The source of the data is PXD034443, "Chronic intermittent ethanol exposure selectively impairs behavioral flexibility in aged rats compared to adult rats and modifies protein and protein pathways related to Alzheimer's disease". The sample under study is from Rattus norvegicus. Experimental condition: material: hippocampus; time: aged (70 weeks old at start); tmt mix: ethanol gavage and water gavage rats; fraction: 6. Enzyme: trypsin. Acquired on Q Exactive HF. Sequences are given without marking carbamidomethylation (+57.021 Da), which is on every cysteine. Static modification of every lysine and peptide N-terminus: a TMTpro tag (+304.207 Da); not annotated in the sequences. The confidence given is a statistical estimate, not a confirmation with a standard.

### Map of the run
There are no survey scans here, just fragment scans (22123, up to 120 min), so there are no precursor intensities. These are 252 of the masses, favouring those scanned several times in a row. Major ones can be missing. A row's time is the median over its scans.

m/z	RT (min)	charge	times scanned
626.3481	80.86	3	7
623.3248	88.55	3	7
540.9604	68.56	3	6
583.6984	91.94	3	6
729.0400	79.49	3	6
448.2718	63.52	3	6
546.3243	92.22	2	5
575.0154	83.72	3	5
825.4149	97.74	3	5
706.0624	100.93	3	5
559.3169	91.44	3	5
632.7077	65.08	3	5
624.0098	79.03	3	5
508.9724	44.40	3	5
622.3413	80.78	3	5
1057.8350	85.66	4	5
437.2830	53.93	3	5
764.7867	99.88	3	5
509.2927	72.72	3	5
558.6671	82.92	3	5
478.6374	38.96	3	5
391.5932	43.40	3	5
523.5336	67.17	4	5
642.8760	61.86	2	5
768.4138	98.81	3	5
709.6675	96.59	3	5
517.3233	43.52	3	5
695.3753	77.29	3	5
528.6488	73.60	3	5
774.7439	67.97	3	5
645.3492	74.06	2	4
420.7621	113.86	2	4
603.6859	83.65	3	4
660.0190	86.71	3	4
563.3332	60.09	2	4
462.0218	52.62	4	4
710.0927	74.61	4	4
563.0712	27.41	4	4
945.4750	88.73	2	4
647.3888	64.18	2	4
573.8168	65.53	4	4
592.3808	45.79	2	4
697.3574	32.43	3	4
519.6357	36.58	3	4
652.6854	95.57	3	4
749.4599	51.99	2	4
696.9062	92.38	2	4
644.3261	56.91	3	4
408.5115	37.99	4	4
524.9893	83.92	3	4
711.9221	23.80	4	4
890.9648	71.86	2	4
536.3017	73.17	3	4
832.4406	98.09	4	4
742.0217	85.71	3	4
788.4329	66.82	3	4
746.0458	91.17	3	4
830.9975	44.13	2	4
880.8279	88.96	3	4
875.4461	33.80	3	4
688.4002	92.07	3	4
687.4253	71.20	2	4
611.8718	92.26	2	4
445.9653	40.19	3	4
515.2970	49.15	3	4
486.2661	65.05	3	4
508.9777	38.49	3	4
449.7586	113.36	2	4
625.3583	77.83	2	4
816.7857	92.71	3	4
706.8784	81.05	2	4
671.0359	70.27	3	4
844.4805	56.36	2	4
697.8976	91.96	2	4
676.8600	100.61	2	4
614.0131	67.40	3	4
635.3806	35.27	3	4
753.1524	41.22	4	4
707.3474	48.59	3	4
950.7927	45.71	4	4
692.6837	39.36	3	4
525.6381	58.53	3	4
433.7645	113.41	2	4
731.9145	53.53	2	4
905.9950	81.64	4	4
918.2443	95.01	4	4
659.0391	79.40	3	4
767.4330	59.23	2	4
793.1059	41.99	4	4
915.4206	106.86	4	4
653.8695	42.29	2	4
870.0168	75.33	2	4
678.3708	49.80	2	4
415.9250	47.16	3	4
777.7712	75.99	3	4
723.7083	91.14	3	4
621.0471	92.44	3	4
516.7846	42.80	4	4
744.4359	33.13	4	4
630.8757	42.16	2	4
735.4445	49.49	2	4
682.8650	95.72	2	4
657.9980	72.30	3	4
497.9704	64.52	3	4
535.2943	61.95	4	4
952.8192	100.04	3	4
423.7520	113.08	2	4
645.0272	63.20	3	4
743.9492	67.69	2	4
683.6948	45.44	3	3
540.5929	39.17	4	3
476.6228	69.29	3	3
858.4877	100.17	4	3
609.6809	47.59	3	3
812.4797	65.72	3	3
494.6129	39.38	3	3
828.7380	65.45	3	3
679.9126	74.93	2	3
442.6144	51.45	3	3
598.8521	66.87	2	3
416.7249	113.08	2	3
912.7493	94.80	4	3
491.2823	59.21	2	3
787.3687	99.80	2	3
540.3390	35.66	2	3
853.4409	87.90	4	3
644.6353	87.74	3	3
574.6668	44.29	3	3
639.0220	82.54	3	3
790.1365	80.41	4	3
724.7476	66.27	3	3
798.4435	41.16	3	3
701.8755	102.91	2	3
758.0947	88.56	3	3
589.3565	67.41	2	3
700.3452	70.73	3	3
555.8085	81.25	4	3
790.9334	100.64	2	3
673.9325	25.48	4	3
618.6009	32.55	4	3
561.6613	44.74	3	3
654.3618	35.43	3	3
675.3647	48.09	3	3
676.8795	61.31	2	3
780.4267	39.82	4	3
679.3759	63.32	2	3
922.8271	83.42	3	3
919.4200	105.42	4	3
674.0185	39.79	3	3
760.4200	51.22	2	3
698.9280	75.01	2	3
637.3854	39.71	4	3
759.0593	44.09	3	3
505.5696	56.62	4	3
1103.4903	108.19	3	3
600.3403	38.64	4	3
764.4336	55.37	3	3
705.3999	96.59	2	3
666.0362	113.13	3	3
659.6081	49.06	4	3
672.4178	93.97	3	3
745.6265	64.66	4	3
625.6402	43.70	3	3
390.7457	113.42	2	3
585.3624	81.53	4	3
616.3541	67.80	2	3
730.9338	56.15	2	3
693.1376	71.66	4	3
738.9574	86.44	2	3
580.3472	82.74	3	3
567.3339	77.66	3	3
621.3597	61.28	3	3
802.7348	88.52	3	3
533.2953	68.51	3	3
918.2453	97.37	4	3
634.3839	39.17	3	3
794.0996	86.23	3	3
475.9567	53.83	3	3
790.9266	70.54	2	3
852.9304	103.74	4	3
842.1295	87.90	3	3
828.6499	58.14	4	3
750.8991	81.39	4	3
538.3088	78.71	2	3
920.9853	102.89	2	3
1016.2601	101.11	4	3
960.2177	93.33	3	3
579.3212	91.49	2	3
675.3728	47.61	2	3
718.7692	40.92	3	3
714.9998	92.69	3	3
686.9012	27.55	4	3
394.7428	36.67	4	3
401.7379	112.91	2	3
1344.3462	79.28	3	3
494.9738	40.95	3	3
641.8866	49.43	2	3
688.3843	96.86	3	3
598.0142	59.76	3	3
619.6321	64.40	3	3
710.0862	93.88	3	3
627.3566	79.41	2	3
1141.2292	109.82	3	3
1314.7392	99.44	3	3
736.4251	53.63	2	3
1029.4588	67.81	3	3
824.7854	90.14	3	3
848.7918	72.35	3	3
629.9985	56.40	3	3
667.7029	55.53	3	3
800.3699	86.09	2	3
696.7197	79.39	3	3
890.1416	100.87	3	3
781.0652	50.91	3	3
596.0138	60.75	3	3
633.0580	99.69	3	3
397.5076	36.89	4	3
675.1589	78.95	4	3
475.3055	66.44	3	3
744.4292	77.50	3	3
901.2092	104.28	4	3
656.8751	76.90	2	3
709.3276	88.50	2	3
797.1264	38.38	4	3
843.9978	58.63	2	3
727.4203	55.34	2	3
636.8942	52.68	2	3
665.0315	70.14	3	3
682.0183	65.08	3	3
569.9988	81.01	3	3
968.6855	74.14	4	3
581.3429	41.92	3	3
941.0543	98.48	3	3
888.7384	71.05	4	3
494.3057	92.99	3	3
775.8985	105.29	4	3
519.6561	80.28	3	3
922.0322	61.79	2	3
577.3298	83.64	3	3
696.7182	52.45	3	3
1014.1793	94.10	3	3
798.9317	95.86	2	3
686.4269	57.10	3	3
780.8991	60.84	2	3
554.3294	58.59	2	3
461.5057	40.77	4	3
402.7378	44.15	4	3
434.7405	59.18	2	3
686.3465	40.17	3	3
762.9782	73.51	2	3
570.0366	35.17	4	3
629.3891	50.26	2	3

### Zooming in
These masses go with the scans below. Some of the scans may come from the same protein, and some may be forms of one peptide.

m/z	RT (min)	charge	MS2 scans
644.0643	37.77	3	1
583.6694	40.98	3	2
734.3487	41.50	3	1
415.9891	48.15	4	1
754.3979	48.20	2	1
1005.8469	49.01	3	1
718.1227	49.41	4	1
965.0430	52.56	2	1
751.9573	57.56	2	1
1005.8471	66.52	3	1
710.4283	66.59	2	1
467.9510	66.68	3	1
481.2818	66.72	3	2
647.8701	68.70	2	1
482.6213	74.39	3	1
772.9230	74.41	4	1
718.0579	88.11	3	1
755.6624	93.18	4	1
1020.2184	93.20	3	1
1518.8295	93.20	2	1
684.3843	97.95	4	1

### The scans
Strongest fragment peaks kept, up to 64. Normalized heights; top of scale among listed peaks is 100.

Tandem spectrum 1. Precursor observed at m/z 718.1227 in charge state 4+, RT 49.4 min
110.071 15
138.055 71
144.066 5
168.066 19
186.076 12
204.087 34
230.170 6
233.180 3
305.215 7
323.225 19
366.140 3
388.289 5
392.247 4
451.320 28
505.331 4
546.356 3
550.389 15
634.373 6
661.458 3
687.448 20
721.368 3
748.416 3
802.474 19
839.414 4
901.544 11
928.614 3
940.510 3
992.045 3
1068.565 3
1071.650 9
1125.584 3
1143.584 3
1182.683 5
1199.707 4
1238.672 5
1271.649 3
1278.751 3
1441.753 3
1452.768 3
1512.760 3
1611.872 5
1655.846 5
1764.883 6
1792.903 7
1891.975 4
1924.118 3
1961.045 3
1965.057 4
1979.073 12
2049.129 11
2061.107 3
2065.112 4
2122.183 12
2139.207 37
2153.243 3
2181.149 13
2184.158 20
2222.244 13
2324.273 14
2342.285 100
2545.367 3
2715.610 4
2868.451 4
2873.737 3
Potential peptides:
1) TN[Glycan:HexNAc2Hex2]SSFVQGLVDHVK - 0.90
Protein: Prosaposin (Psap, P10960)
Labelled peaks: 451.320 [y1]; 550.389 [y2]; 687.448 [y3]; 802.474 [y4]; 901.544 [y5]; 1071.650 [y7]; 1199.707 [y8]; 940.510 [b6]; 1068.565 [b7]; 1125.584 [b8]; 1238.672 [b9]; 1452.768 [b11]; 1182.683 [y8-NH3]; 138.055 [oxonium HexNAc fragment]; 144.066 [oxonium HexNAc fragment]; 168.066 [oxonium HexNAc-2H2O]; 186.076 [oxonium HexNAc-H2O]; 204.087 [oxonium HexNAc]; 366.140 [oxonium HexHexNAc]; 2139.207 [Y0]; 2342.285 [Y1]; 2545.367 [Y2]; 110.071 [Imm-H]; 305.215 [whole tag]

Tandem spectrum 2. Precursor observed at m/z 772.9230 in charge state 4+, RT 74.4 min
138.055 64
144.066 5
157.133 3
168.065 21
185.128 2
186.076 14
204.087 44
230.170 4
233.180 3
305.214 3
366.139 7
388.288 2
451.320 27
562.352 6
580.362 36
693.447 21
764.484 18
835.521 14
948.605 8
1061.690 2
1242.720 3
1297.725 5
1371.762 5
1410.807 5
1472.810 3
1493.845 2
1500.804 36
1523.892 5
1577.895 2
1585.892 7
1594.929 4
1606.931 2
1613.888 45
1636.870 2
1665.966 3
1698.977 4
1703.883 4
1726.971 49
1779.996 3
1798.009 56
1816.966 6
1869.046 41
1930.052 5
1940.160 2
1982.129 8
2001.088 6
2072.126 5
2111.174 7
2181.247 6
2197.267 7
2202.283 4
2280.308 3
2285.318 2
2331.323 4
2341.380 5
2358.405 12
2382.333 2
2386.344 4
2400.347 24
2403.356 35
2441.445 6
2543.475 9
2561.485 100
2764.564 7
Potential peptides:
1) N[Glycan:HexNAc2Hex2]STKEEILAALEK - 0.90
Protein: Prosaposin (Psap, P10960)
Labelled peaks: 451.320 [y1]; 580.362 [y2]; 693.447 [y3]; 764.484 [y4]; 835.521 [y5]; 948.605 [y6]; 1061.690 [y7]; 1940.160 [y12]; 1297.725 [b6]; 1410.807 [b7]; 1523.892 [b8]; 1594.929 [b9]; 1665.966 [b10]; 562.352 [y2-H2O]; 1577.895 [b9-NH3]; 138.055 [oxonium HexNAc fragment]; 144.066 [oxonium HexNAc fragment]; 168.065 [oxonium HexNAc-2H2O]; 186.076 [oxonium HexNAc-H2O]; 204.087 [oxonium HexNAc]; 366.139 [oxonium HexHexNAc]; 2358.405 [Y0]; 2561.485 [Y1]; 2764.564 [Y2]; 157.133 [int LA-CO]; 185.128 [int LA]; 305.214 [whole tag]

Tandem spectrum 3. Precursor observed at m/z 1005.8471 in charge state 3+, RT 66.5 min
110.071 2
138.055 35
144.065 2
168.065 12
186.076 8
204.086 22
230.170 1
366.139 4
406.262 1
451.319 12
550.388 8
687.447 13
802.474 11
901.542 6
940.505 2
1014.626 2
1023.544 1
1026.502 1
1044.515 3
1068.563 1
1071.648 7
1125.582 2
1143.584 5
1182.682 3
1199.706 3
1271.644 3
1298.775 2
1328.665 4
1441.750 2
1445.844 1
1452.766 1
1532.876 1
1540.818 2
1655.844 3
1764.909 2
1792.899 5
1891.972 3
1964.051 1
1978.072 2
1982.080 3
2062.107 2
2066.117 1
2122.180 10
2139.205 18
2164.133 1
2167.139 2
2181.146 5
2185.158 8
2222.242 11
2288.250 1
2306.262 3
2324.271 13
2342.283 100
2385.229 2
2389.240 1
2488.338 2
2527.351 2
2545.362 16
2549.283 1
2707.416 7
Potential peptides:
1) TN[Glycan:HexNAc2Hex2Fuc1]SSFVQGLVDHVK - 0.90
Protein: Prosaposin (Psap, P10960)
Labelled peaks: 451.319 [y1]; 550.388 [y2]; 687.447 [y3]; 802.474 [y4]; 901.542 [y5]; 1014.626 [y6]; 1071.648 [y7]; 1199.706 [y8]; 1298.775 [y9]; 1445.844 [y10]; 1532.876 [y11]; 406.262 [b1]; 940.505 [b6]; 1068.563 [b7]; 1125.582 [b8]; 1452.766 [b11]; 1182.682 [y8-NH3]; 138.055 [oxonium HexNAc fragment]; 144.065 [oxonium HexNAc fragment]; 168.065 [oxonium HexNAc-2H2O]; 186.076 [oxonium HexNAc-H2O]; 204.086 [oxonium HexNAc]; 366.139 [oxonium HexHexNAc]; 2139.205 [Y0]; 2342.283 [Y1]; 2488.338 [Y1+Fuc]; 2545.362 [Y2]; 2707.416 [Y3]; 110.071 [Imm-H]

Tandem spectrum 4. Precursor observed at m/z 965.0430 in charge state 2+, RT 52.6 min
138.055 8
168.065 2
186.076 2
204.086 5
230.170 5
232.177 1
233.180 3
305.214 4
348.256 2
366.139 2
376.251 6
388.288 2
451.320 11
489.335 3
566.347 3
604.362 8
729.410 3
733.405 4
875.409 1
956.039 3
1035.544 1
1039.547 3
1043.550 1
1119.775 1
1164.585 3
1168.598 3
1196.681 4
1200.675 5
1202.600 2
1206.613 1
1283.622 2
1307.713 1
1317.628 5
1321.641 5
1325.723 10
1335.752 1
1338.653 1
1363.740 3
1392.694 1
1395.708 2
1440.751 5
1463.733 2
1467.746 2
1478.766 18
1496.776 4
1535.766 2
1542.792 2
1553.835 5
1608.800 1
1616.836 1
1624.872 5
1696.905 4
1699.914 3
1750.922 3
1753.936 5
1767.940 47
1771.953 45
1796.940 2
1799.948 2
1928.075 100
Potential peptides: unassigned

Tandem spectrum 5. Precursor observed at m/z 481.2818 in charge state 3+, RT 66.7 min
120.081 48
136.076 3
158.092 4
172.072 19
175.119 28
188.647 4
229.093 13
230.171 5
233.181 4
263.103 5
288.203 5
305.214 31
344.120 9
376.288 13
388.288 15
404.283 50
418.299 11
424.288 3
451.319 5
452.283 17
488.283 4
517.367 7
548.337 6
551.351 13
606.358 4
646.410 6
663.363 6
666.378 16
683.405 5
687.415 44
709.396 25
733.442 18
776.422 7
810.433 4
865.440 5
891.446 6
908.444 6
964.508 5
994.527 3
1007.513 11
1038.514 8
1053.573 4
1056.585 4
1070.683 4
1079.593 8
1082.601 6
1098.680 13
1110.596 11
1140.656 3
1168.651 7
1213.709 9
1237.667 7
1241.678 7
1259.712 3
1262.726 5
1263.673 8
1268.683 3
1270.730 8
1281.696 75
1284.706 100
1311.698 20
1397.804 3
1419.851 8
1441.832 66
Potential peptides:
1) LVTDIQTAVR plus a sodium ion in place of a proton (+21.982 Da), site not determined - 0.40
Protein: Prosaposin (Psap, P10960), if the peptide is right
Labelled peaks: 175.119 [y1]; 687.415 [y6]; 418.299 [b1]; 517.367 [b2]; 1168.651 [b8]; 158.092 [y1-NH3]; 908.444 [y8-NH3]; 1007.513 [y9-NH3]; 1140.656 [a8]; 1441.832 [precursor]; 305.214 [whole tag]

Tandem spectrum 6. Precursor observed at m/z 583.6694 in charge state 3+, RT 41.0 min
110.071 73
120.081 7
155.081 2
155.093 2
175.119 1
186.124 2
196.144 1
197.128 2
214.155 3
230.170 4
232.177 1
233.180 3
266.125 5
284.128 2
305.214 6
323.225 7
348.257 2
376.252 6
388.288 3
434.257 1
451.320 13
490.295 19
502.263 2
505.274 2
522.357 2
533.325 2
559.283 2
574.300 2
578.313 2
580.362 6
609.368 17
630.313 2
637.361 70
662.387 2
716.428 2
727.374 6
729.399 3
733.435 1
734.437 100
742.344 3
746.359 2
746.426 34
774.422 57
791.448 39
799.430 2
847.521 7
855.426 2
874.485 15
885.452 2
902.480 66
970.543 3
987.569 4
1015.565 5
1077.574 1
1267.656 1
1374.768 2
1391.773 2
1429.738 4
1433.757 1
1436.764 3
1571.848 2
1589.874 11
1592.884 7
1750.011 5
Potential peptides:
1) ANFHQIPGEK - 0.99
Protein: Kinase non-catalytic C-lobe domain-containing protein 1 (Kndc1, D4A8Q2)
Labelled peaks: 451.320 [y1]; 580.362 [y2]; 734.437 [y4]; 847.521 [y5]; 376.252 [b1]; 490.295 [b2]; 637.361 [b3]; 774.422 [b4]; 902.480 [b5]; 1015.565 [b6]; 716.428 [y4-H2O]; 885.452 [b5-NH3]; 348.257 [a1]; 609.368 [a3]; 746.426 [a4]; 874.485 [a5]; 987.569 [a6]; 155.081 [int PG]; 266.125 [int HQ]; 110.071 [Imm-H]; 120.081 [Imm-F]; 305.214 [whole tag]

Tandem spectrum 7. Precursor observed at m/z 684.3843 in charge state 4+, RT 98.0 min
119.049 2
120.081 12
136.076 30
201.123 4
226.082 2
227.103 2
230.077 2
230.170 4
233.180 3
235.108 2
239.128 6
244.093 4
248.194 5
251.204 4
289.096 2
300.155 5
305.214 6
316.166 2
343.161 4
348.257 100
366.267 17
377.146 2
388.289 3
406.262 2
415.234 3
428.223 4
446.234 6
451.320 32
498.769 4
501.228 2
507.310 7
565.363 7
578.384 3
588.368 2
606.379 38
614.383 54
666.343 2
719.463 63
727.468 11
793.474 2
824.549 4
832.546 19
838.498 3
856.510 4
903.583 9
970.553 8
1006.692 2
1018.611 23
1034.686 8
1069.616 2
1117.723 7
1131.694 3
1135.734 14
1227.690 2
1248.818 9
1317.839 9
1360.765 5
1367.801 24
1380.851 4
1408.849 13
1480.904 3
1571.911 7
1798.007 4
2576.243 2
Potential peptides:
1) TTVLLADINDFGTVNEIYK - 0.99
Protein: 2-iminobutanoate/2-iminopropanoate deaminase (Rida, P52759)
Labelled peaks: 451.320 [y1]; 614.383 [y2]; 727.468 [y3]; 856.510 [y4]; 970.553 [y5]; 1069.616 [y6]; 1227.690 [y8]; 406.262 [b1]; 507.310 [b2]; 606.379 [b3]; 719.463 [b4]; 832.546 [b5]; 903.583 [b6]; 1018.611 [b7]; 1131.694 [b8]; 1360.765 [b10]; 838.498 [y4-H2O]; 588.368 [b3-H2O]; 578.384 [a3]; 201.123 [int TV]; 226.082 [int NE-H2O]; 230.077 [int ND]; 244.093 [int NE]; 300.155 [int LAD]; 343.161 [int DIN]; 377.146 [int NDF]; 120.081 [Imm-F]; 136.076 [Imm-Y]; 305.214 [whole tag]

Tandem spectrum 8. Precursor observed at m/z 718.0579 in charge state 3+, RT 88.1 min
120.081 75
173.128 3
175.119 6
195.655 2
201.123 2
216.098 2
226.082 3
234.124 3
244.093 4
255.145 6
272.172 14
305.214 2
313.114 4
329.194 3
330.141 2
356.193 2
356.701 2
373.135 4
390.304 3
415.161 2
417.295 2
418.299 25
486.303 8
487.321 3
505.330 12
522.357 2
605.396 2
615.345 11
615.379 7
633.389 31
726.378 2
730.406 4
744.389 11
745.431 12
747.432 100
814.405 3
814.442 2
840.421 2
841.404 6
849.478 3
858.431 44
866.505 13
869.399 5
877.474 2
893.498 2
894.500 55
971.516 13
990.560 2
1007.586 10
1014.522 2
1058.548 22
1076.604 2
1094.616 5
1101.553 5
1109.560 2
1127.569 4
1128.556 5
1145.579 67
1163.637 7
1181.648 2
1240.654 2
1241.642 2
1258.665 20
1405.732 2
Potential peptides:
1) ISQNFLSSINEEITPR - 0.99
Protein: Breakpoint cluster region protein (Bcr, F1LXF1)
Labelled peaks: 175.119 [y1]; 272.172 [y2]; 486.303 [y4]; 615.345 [y5]; 744.389 [y6]; 858.431 [y7]; 971.516 [y8]; 1058.548 [y9]; 1145.579 [y10]; 1258.665 [y11]; 1405.732 [y12]; 418.299 [b1]; 505.330 [b2]; 633.389 [b3]; 747.432 [b4]; 894.500 [b5]; 1007.586 [b6]; 1094.616 [b7]; 1181.648 [b8]; 255.145 [y2-NH3]; 356.193 [y3-NH3]; 726.378 [y6-H2O]; 840.421 [y7-H2O]; 841.404 [y7-NH3]; 1127.569 [y10-H2O]; 1128.556 [y10-NH3]; 1240.654 [y11-H2O]; 1241.642 [y11-NH3]; 487.321 [b2-H2O]; 615.379 [b3-H2O]; 730.406 [b4-NH3]; 877.474 [b5-NH3]; 990.560 [b6-NH3]; 1076.604 [b7-H2O]; 1163.637 [b8-H2O]; 390.304 [a1]; 605.396 [a3]; 866.505 [a5]; 173.128 [int LS-CO]; 201.123 [int LS]; 216.098 [int SQ]; 226.082 [int NE-H2O]; 244.093 [int NE]; 330.141 [int SQN]; 373.135 [int NEE]; 120.081 [Imm-F]; 305.214 [whole tag]

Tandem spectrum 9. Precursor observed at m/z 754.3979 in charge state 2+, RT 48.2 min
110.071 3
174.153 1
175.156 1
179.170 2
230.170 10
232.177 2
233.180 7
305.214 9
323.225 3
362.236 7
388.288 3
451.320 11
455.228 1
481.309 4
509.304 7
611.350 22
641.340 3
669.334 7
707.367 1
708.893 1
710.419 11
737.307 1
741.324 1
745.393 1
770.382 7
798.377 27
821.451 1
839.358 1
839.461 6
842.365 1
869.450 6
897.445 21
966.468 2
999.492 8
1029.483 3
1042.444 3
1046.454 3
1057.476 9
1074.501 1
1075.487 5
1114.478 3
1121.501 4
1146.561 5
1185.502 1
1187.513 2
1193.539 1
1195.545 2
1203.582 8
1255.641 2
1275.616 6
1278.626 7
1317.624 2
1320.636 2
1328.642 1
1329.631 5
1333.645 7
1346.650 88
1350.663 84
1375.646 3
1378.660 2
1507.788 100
Potential peptides:
1) GFCEVCK - 0.99
Protein: Prosaposin (Psap, P10960)
Labelled peaks: 451.320 [y1]; 611.350 [y2]; 710.419 [y3]; 839.461 [y4]; 999.492 [y5]; 1146.561 [y6]; 362.236 [b1]; 509.304 [b2]; 669.334 [b3]; 798.377 [b4]; 897.445 [b5]; 1057.476 [b6]; 821.451 [y4-H2O]; 481.309 [a2]; 641.340 [a3]; 770.382 [a4]; 869.450 [a5]; 1029.483 [a6]; 745.393 [precursor-H2O²⁺]; 1507.788 [precursor]; 305.214 [whole tag]

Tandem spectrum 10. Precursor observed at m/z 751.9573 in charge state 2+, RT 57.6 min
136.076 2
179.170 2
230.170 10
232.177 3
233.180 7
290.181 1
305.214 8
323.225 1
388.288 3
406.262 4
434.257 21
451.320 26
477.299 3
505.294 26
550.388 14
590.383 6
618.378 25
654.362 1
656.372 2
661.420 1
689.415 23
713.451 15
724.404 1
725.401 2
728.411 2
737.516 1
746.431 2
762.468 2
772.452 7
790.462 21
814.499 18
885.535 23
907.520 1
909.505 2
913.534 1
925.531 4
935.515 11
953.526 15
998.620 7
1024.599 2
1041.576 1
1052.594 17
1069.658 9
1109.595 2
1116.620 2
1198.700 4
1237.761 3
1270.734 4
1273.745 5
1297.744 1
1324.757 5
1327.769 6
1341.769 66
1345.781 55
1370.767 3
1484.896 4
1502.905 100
Potential peptides:
1) EAIATYVK - 0.99
Protein: Similar to SCO cytochrome oxidase deficient homolog 1 (Yeast) (Predicted) (Sco1, A6HFH6)
Labelled peaks: 451.320 [y1]; 550.388 [y2]; 713.451 [y3]; 814.499 [y4]; 885.535 [y5]; 998.620 [y6]; 1069.658 [y7]; 434.257 [b1]; 505.294 [b2]; 618.378 [b3]; 689.415 [b4]; 790.462 [b5]; 953.526 [b6]; 1052.594 [b7]; 772.452 [b5-H2O]; 935.515 [b6-H2O]; 406.262 [a1]; 477.299 [a2]; 590.383 [a3]; 661.420 [a4]; 762.468 [a5]; 925.531 [a6]; 1024.599 [a7]; 1502.905 [precursor]; 136.076 [Imm-Y]; 305.214 [whole tag]

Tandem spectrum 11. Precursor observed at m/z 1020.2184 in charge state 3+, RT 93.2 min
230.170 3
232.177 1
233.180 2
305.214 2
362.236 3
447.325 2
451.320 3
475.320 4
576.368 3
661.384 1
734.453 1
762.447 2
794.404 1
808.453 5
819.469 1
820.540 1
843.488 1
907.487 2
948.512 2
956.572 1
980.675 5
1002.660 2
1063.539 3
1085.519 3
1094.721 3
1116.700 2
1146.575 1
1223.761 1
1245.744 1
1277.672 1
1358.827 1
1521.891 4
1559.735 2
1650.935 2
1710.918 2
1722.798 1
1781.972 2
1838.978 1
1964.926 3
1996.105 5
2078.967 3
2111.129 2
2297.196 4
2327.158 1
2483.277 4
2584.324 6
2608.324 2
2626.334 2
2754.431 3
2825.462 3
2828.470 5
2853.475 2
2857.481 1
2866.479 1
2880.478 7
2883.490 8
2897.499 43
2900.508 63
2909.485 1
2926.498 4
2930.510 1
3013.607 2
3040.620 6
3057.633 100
Potential peptides:
1) GITWGEDTLMEYLENPKK plus a sodium ion in place of a proton (+21.982 Da), site not determined - 0.90
Protein: Cytochrome c, somatic (Cycs, P62898)
Labelled peaks: 451.320 [y1]; 980.675 [y3]; 1094.721 [y4]; 1223.761 [y5]; 1650.935 [y8]; 1781.972 [y9]; 1996.105 [y11]; 2111.129 [y12]; 2297.196 [y14]; 2483.277 [y15]; 2584.324 [y16]; 362.236 [b1]; 475.320 [b2]; 576.368 [b3]; 762.447 [b4]; 819.469 [b5]; 948.512 [b6]; 1063.539 [b7]; 1277.672 [b9]; 1559.735 [b11]; 1722.798 [b12]; 1964.926 [b14]; 2078.967 [b15]; 2608.324 [b17]; 1146.575 [b8-H2O]; 447.325 [a2]; 734.453 [a4]; 305.214 [whole tag]

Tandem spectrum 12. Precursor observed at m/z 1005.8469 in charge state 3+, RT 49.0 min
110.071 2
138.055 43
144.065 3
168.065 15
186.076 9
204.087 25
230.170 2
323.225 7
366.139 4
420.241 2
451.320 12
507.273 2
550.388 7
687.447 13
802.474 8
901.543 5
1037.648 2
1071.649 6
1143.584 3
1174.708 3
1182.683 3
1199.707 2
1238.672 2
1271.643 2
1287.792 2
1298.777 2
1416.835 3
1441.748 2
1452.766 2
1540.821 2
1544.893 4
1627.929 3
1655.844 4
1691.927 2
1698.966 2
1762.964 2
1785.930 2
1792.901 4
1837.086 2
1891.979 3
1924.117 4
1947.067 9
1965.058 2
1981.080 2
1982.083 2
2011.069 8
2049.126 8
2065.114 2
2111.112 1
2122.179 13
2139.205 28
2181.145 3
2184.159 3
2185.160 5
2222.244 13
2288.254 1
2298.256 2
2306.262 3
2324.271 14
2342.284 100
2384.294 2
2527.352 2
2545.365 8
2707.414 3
Potential peptides:
1) TN[Glycan:HexNAc2Hex2Fuc1]SSFVQGLVDHVK - 0.90
Protein: Prosaposin (Psap, P10960)
Labelled peaks: 451.320 [y1]; 550.388 [y2]; 687.447 [y3]; 802.474 [y4]; 901.543 [y5]; 1071.649 [y7]; 1199.707 [y8]; 1298.777 [y9]; 1238.672 [b9]; 1452.766 [b11]; 1182.683 [y8-NH3]; 138.055 [oxonium HexNAc fragment]; 144.065 [oxonium HexNAc fragment]; 168.065 [oxonium HexNAc-2H2O]; 186.076 [oxonium HexNAc-H2O]; 204.087 [oxonium HexNAc]; 366.139 [oxonium HexHexNAc]; 2139.205 [Y0]; 2342.284 [Y1]; 2545.365 [Y2]; 2707.414 [Y3]; 110.071 [Imm-H]

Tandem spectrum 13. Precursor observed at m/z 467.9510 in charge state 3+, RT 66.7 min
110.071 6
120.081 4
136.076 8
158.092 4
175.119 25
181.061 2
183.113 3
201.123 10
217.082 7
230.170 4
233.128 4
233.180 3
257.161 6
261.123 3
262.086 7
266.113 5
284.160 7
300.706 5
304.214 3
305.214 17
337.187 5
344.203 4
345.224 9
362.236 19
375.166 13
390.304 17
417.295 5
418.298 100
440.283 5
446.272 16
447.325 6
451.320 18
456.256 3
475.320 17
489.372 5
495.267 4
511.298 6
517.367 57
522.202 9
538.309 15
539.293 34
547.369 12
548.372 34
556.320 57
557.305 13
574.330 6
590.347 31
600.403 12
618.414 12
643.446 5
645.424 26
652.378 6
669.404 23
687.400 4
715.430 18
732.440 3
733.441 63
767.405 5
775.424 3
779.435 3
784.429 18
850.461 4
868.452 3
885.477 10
Potential peptides: not identified

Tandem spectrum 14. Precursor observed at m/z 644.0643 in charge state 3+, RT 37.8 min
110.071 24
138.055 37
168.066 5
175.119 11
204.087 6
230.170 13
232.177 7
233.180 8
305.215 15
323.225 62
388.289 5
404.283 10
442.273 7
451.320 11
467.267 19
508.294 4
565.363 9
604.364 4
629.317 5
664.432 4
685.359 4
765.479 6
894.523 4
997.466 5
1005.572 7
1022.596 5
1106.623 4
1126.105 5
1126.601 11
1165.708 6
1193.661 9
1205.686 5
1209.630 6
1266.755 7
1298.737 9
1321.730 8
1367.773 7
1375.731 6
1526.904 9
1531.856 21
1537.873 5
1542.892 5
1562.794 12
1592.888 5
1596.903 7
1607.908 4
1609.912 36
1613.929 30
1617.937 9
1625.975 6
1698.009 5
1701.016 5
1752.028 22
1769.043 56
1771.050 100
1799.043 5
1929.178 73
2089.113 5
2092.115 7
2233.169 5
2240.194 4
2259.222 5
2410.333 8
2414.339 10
Potential peptides:
1) VAEKETVNK - 0.90
Protein: Breakpoint cluster region protein (Bcr, F1LXF1)
Labelled peaks: 451.320 [y1]; 565.363 [y2]; 664.432 [y3]; 765.479 [y4]; 894.523 [y5]; 1526.904 [y8]; 404.283 [b1]; 604.364 [b3]; 1165.708 [b5]; 1266.755 [b6]; 305.215 [whole tag]

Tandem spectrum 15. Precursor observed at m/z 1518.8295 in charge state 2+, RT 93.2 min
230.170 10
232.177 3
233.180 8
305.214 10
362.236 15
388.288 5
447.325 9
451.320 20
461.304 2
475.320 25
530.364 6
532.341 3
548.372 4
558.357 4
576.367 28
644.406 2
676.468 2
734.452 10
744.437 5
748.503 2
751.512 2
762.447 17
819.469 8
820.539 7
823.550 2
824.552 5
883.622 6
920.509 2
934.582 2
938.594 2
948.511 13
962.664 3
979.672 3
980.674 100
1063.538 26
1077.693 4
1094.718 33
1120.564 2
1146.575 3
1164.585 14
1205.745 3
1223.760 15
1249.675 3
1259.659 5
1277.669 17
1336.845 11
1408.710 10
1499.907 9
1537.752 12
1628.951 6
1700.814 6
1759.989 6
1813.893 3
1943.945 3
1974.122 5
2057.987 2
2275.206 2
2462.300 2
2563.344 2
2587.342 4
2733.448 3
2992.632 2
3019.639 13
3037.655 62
Compared with scan 11, this peptide measures about 21.99 Da lighter. Shared peaks include that scan's b5, b6, b7, b9, y1, y3, y4 and y5. Shifted by that mass: scan 11's b11 to 1537.752, b12 to 1700.814, y8 to 1628.951, y9 to 1759.989, y11 to 1974.122.
Potential peptides:
1) GITWGEDTLMEYLENPKK - 0.99
Protein: Cytochrome c, somatic (Cycs, P62898)
Labelled peaks: 451.320 [y1]; 883.622 [y2]; 980.674 [y3]; 1094.718 [y4]; 1223.760 [y5]; 1336.845 [y6]; 1499.907 [y7]; 1628.951 [y8]; 1759.989 [y9]; 1974.122 [y11]; 2275.206 [y14]; 362.236 [b1]; 475.320 [b2]; 576.367 [b3]; 762.447 [b4]; 819.469 [b5]; 948.511 [b6]; 1063.538 [b7]; 1164.585 [b8]; 1277.669 [b9]; 1408.710 [b10]; 1537.752 [b11]; 1700.814 [b12]; 1813.893 [b13]; 962.664 [y3-H2O]; 1077.693 [y4-NH3]; 1205.745 [y5-H2O]; 558.357 [b3-H2O]; 744.437 [b4-H2O]; 1146.575 [b8-H2O]; 1259.659 [b9-H2O]; 447.325 [a2]; 548.372 [a3]; 734.452 [a4]; 920.509 [a6]; 1249.675 [a9]; 530.364 [int PK]; 644.406 [int NPK]; 305.214 [whole tag]

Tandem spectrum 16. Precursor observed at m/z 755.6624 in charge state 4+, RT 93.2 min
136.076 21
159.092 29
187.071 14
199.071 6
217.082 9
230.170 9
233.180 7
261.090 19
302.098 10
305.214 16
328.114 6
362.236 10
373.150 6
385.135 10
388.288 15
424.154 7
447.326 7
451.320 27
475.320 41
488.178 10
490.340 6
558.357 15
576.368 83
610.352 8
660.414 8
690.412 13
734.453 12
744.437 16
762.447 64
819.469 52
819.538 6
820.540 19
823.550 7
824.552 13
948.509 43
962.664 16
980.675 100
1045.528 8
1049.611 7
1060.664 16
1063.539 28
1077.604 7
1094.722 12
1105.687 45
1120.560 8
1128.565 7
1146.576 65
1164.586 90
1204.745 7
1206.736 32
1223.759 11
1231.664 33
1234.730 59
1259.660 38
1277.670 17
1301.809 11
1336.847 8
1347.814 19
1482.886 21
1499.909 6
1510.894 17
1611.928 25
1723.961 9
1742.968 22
Potential peptides: not identified

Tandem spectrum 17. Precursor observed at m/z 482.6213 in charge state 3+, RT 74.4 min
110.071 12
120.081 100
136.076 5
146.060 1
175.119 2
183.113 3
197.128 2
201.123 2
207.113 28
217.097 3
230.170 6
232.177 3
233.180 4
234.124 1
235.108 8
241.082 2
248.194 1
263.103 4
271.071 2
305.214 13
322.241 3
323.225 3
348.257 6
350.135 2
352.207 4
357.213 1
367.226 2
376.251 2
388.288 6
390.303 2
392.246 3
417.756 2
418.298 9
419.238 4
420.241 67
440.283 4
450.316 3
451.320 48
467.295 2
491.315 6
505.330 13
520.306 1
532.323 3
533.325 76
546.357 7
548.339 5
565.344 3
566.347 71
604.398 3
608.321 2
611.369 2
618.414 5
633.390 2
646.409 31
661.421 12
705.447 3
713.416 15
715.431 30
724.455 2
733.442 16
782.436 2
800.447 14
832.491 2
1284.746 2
Potential peptides:
1) DILSFDK - 0.99
Protein: Scaffold attachment factor B2 (Safb2, A0A8I6AJV7)
Labelled peaks: 451.320 [y1]; 566.347 [y2]; 713.416 [y3]; 357.213 [y3²⁺]; 800.447 [y4]; 420.241 [b1]; 533.325 [b2]; 646.409 [b3]; 733.442 [b4]; 548.339 [y2-H2O]; 782.436 [y4-H2O]; 715.431 [b4-H2O]; 392.246 [a1]; 505.330 [a2]; 618.414 [a3]; 705.447 [a4]; 183.113 [int LS-H2O]; 201.123 [int LS]; 207.113 [int SF-CO]; 217.097 [int SF-H2O]; 235.108 [int SF]; 263.103 [int FD]; 350.135 [int SFD]; 120.081 [Imm-F]; 305.214 [whole tag]

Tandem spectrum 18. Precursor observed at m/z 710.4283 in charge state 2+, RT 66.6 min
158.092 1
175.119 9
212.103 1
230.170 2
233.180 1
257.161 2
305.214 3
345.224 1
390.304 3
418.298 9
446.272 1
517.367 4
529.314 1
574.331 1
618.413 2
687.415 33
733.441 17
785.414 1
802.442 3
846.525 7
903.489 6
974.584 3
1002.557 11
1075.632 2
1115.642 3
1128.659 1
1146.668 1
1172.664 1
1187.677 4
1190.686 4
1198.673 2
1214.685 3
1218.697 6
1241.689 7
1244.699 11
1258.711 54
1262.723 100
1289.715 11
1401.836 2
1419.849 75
Potential peptides:
1) LVTDIQTAVR - 0.99
Protein: Prosaposin (Psap, P10960)
Labelled peaks: 175.119 [y1]; 345.224 [y3]; 446.272 [y4]; 574.331 [y5]; 687.415 [y6]; 802.442 [y7]; 903.489 [y8]; 1002.557 [y9]; 418.298 [b1]; 517.367 [b2]; 618.413 [b3]; 733.441 [b4]; 846.525 [b5]; 974.584 [b6]; 1075.632 [b7]; 1146.668 [b8]; 158.092 [y1-NH3]; 257.161 [y2-NH3]; 785.414 [y7-NH3]; 1128.659 [b8-H2O]; 390.304 [a1]; 1419.849 [precursor]; 305.214 [whole tag]

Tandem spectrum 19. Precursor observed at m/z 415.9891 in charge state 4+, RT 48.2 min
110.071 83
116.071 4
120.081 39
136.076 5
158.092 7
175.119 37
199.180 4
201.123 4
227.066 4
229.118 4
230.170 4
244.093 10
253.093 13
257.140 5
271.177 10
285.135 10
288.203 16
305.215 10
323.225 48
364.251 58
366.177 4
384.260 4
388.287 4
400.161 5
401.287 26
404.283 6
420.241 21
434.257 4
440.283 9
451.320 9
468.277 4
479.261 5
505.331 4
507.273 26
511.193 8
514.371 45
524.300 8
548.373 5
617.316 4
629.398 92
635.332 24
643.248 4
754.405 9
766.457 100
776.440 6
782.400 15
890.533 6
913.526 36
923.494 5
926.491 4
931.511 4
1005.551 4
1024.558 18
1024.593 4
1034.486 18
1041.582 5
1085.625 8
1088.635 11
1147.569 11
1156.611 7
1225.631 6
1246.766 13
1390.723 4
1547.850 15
Potential peptides:
1) LSDQFHDILIR - 0.99
Protein: Programmed cell death protein 6 (Pdcd6, G3V7W1)
Labelled peaks: 175.119 [y1]; 288.203 [y2]; 401.287 [y3]; 514.371 [y4]; 629.398 [y5]; 766.457 [y6]; 913.526 [y7]; 1041.582 [y8]; 1156.611 [y9]; 505.331 [b2]; 1147.569 [b7]; 158.092 [y1-NH3]; 271.177 [y2-NH3]; 384.260 [y3-NH3]; 1024.558 [y8-NH3]; 1225.631 [y10-H2O]; 201.123 [int DI-CO]; 229.118 [int DI]; 244.093 [int DQ]; 253.093 [int HD]; 257.140 [int FH-CO]; 285.135 [int FH]; 366.177 [int HDI]; 400.161 [int FHD]; 479.261 [int HDIL]; 110.071 [Imm-H]; 120.081 [Imm-F]; 305.215 [whole tag]

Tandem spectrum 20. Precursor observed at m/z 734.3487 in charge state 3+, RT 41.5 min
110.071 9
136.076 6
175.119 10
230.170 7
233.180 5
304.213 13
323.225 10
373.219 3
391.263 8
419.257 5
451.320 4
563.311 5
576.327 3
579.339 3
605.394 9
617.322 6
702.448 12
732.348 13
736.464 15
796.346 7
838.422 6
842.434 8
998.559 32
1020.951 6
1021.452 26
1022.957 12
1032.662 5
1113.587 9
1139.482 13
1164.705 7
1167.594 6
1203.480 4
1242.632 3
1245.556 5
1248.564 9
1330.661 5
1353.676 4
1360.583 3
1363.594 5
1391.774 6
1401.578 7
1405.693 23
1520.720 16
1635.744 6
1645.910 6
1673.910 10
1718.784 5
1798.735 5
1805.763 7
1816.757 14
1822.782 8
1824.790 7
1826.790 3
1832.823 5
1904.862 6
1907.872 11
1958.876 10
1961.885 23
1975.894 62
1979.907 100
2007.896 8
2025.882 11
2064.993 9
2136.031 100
Potential peptides:
1) NM[Oxidation]DDYEDFDEKR - 0.99
Protein: LMBR1 domain containing 2 (Lmbrd2, D3ZUP8)
Labelled peaks: 175.119 [y1]; 304.213 [y2²⁺]; 736.464 [y3]; 998.559 [y5]; 1113.587 [y6]; 1242.632 [y7]; 1405.693 [y8]; 1520.720 [y9]; 1635.744 [y10]; 419.257 [b1]; 796.346 [b4]; 1203.480 [b7]; 1718.784 [y11-CH4SO]; 617.322 [b3-CH4SO]; 732.348 [b4-CH4SO]; 1139.482 [b7-CH4SO]; 1401.578 [b9-CH4SO]; 391.263 [a1]; 136.076 [Imm-Y]

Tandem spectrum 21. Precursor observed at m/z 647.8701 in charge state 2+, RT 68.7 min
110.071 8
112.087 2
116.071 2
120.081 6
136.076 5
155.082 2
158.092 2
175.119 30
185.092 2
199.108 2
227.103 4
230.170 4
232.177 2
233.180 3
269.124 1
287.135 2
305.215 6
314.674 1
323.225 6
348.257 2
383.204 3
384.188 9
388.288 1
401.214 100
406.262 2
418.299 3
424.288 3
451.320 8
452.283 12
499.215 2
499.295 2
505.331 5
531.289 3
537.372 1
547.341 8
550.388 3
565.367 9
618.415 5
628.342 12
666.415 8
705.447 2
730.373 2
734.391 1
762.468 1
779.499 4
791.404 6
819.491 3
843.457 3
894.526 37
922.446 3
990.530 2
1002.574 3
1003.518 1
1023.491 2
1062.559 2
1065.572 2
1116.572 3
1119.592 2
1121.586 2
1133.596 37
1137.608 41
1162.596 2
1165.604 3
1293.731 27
Potential peptides:
1) FITIDPER - 0.99
Protein: Similar to SCO cytochrome oxidase deficient homolog 1 (Yeast) (Predicted) (Sco1, A6HFH6)
Labelled peaks: 175.119 [y1]; 401.214 [y3]; 730.373 [y6]; 843.457 [y7]; 452.283 [b1]; 565.367 [b2]; 666.415 [b3]; 779.499 [b4]; 894.526 [b5]; 158.092 [y1-NH3]; 287.135 [y2-NH3]; 383.204 [y3-H2O]; 384.188 [y3-NH3]; 499.215 [y4-NH3]; 424.288 [a1]; 537.372 [a2]; 199.108 [int PE-CO]; 227.103 [int PE]; 112.087 [Imm-R-NH3]; 120.081 [Imm-F]; 305.215 [whole tag]

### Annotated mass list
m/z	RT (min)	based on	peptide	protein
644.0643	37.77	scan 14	VAEKETVNK	Bcr
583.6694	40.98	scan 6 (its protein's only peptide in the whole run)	ANFHQIPGEK	Kndc1 (rests on one peptide)
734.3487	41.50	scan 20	NM[Oxidation]DDYEDFDEKR	Lmbrd2
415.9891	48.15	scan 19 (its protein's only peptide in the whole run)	LSDQFHDILIR	Pdcd6 (rests on one peptide)
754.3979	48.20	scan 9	GFCEVCK	Psap
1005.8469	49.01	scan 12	TN[Glycan:HexNAc2Hex2Fuc1]SSFVQGLVDHVK	Psap
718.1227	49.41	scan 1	TN[Glycan:HexNAc2Hex2]SSFVQGLVDHVK	Psap
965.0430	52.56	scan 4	unassigned	-
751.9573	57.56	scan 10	EAIATYVK	Sco1
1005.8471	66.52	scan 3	TN[Glycan:HexNAc2Hex2Fuc1]SSFVQGLVDHVK	Psap
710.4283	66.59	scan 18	LVTDIQTAVR	Psap
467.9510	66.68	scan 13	unassigned	-
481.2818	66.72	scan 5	LVTDIQTAVR, carrying a sodium ion in place of a proton (+21.982 Da) at an undetermined site (only a guess)	Psap, if the peptide is right
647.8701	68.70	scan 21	FITIDPER	Sco1
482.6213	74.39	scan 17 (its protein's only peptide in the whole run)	DILSFDK	Safb2 (rests on one peptide)
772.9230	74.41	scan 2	N[Glycan:HexNAc2Hex2]STKEEILAALEK	Psap
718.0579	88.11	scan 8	ISQNFLSSINEEITPR	Bcr
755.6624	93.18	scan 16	unassigned	-
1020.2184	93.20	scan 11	GITWGEDTLMEYLENPKK with a sodium ion in place of a proton (+21.982 Da) (unlocalised)	Cycs
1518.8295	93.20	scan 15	GITWGEDTLMEYLENPKK	Cycs
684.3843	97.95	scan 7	TTVLLADINDFGTVNEIYK	Rida

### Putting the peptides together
- Scans 1, 2, 3, 9, 12 and 18: 4 peptides of Prosaposin (Psap, P10960). These scans cover residues 203-226, 437-443 and 456-468 of its 554 residues. Scan 5 may belong here too.
- Scans 8 and 14: 2 peptides of Breakpoint cluster region protein (Bcr, F1LXF1). These scans cover residues 679-694 and 1188-1196 of its 1270 residues.
- Scans 10 and 21: 2 peptides of Similar to SCO cytochrome oxidase deficient homolog 1 (Yeast) (Predicted) (Sco1, A6HFH6). These scans cover residues 183-190 and 194-201 of its 284 residues.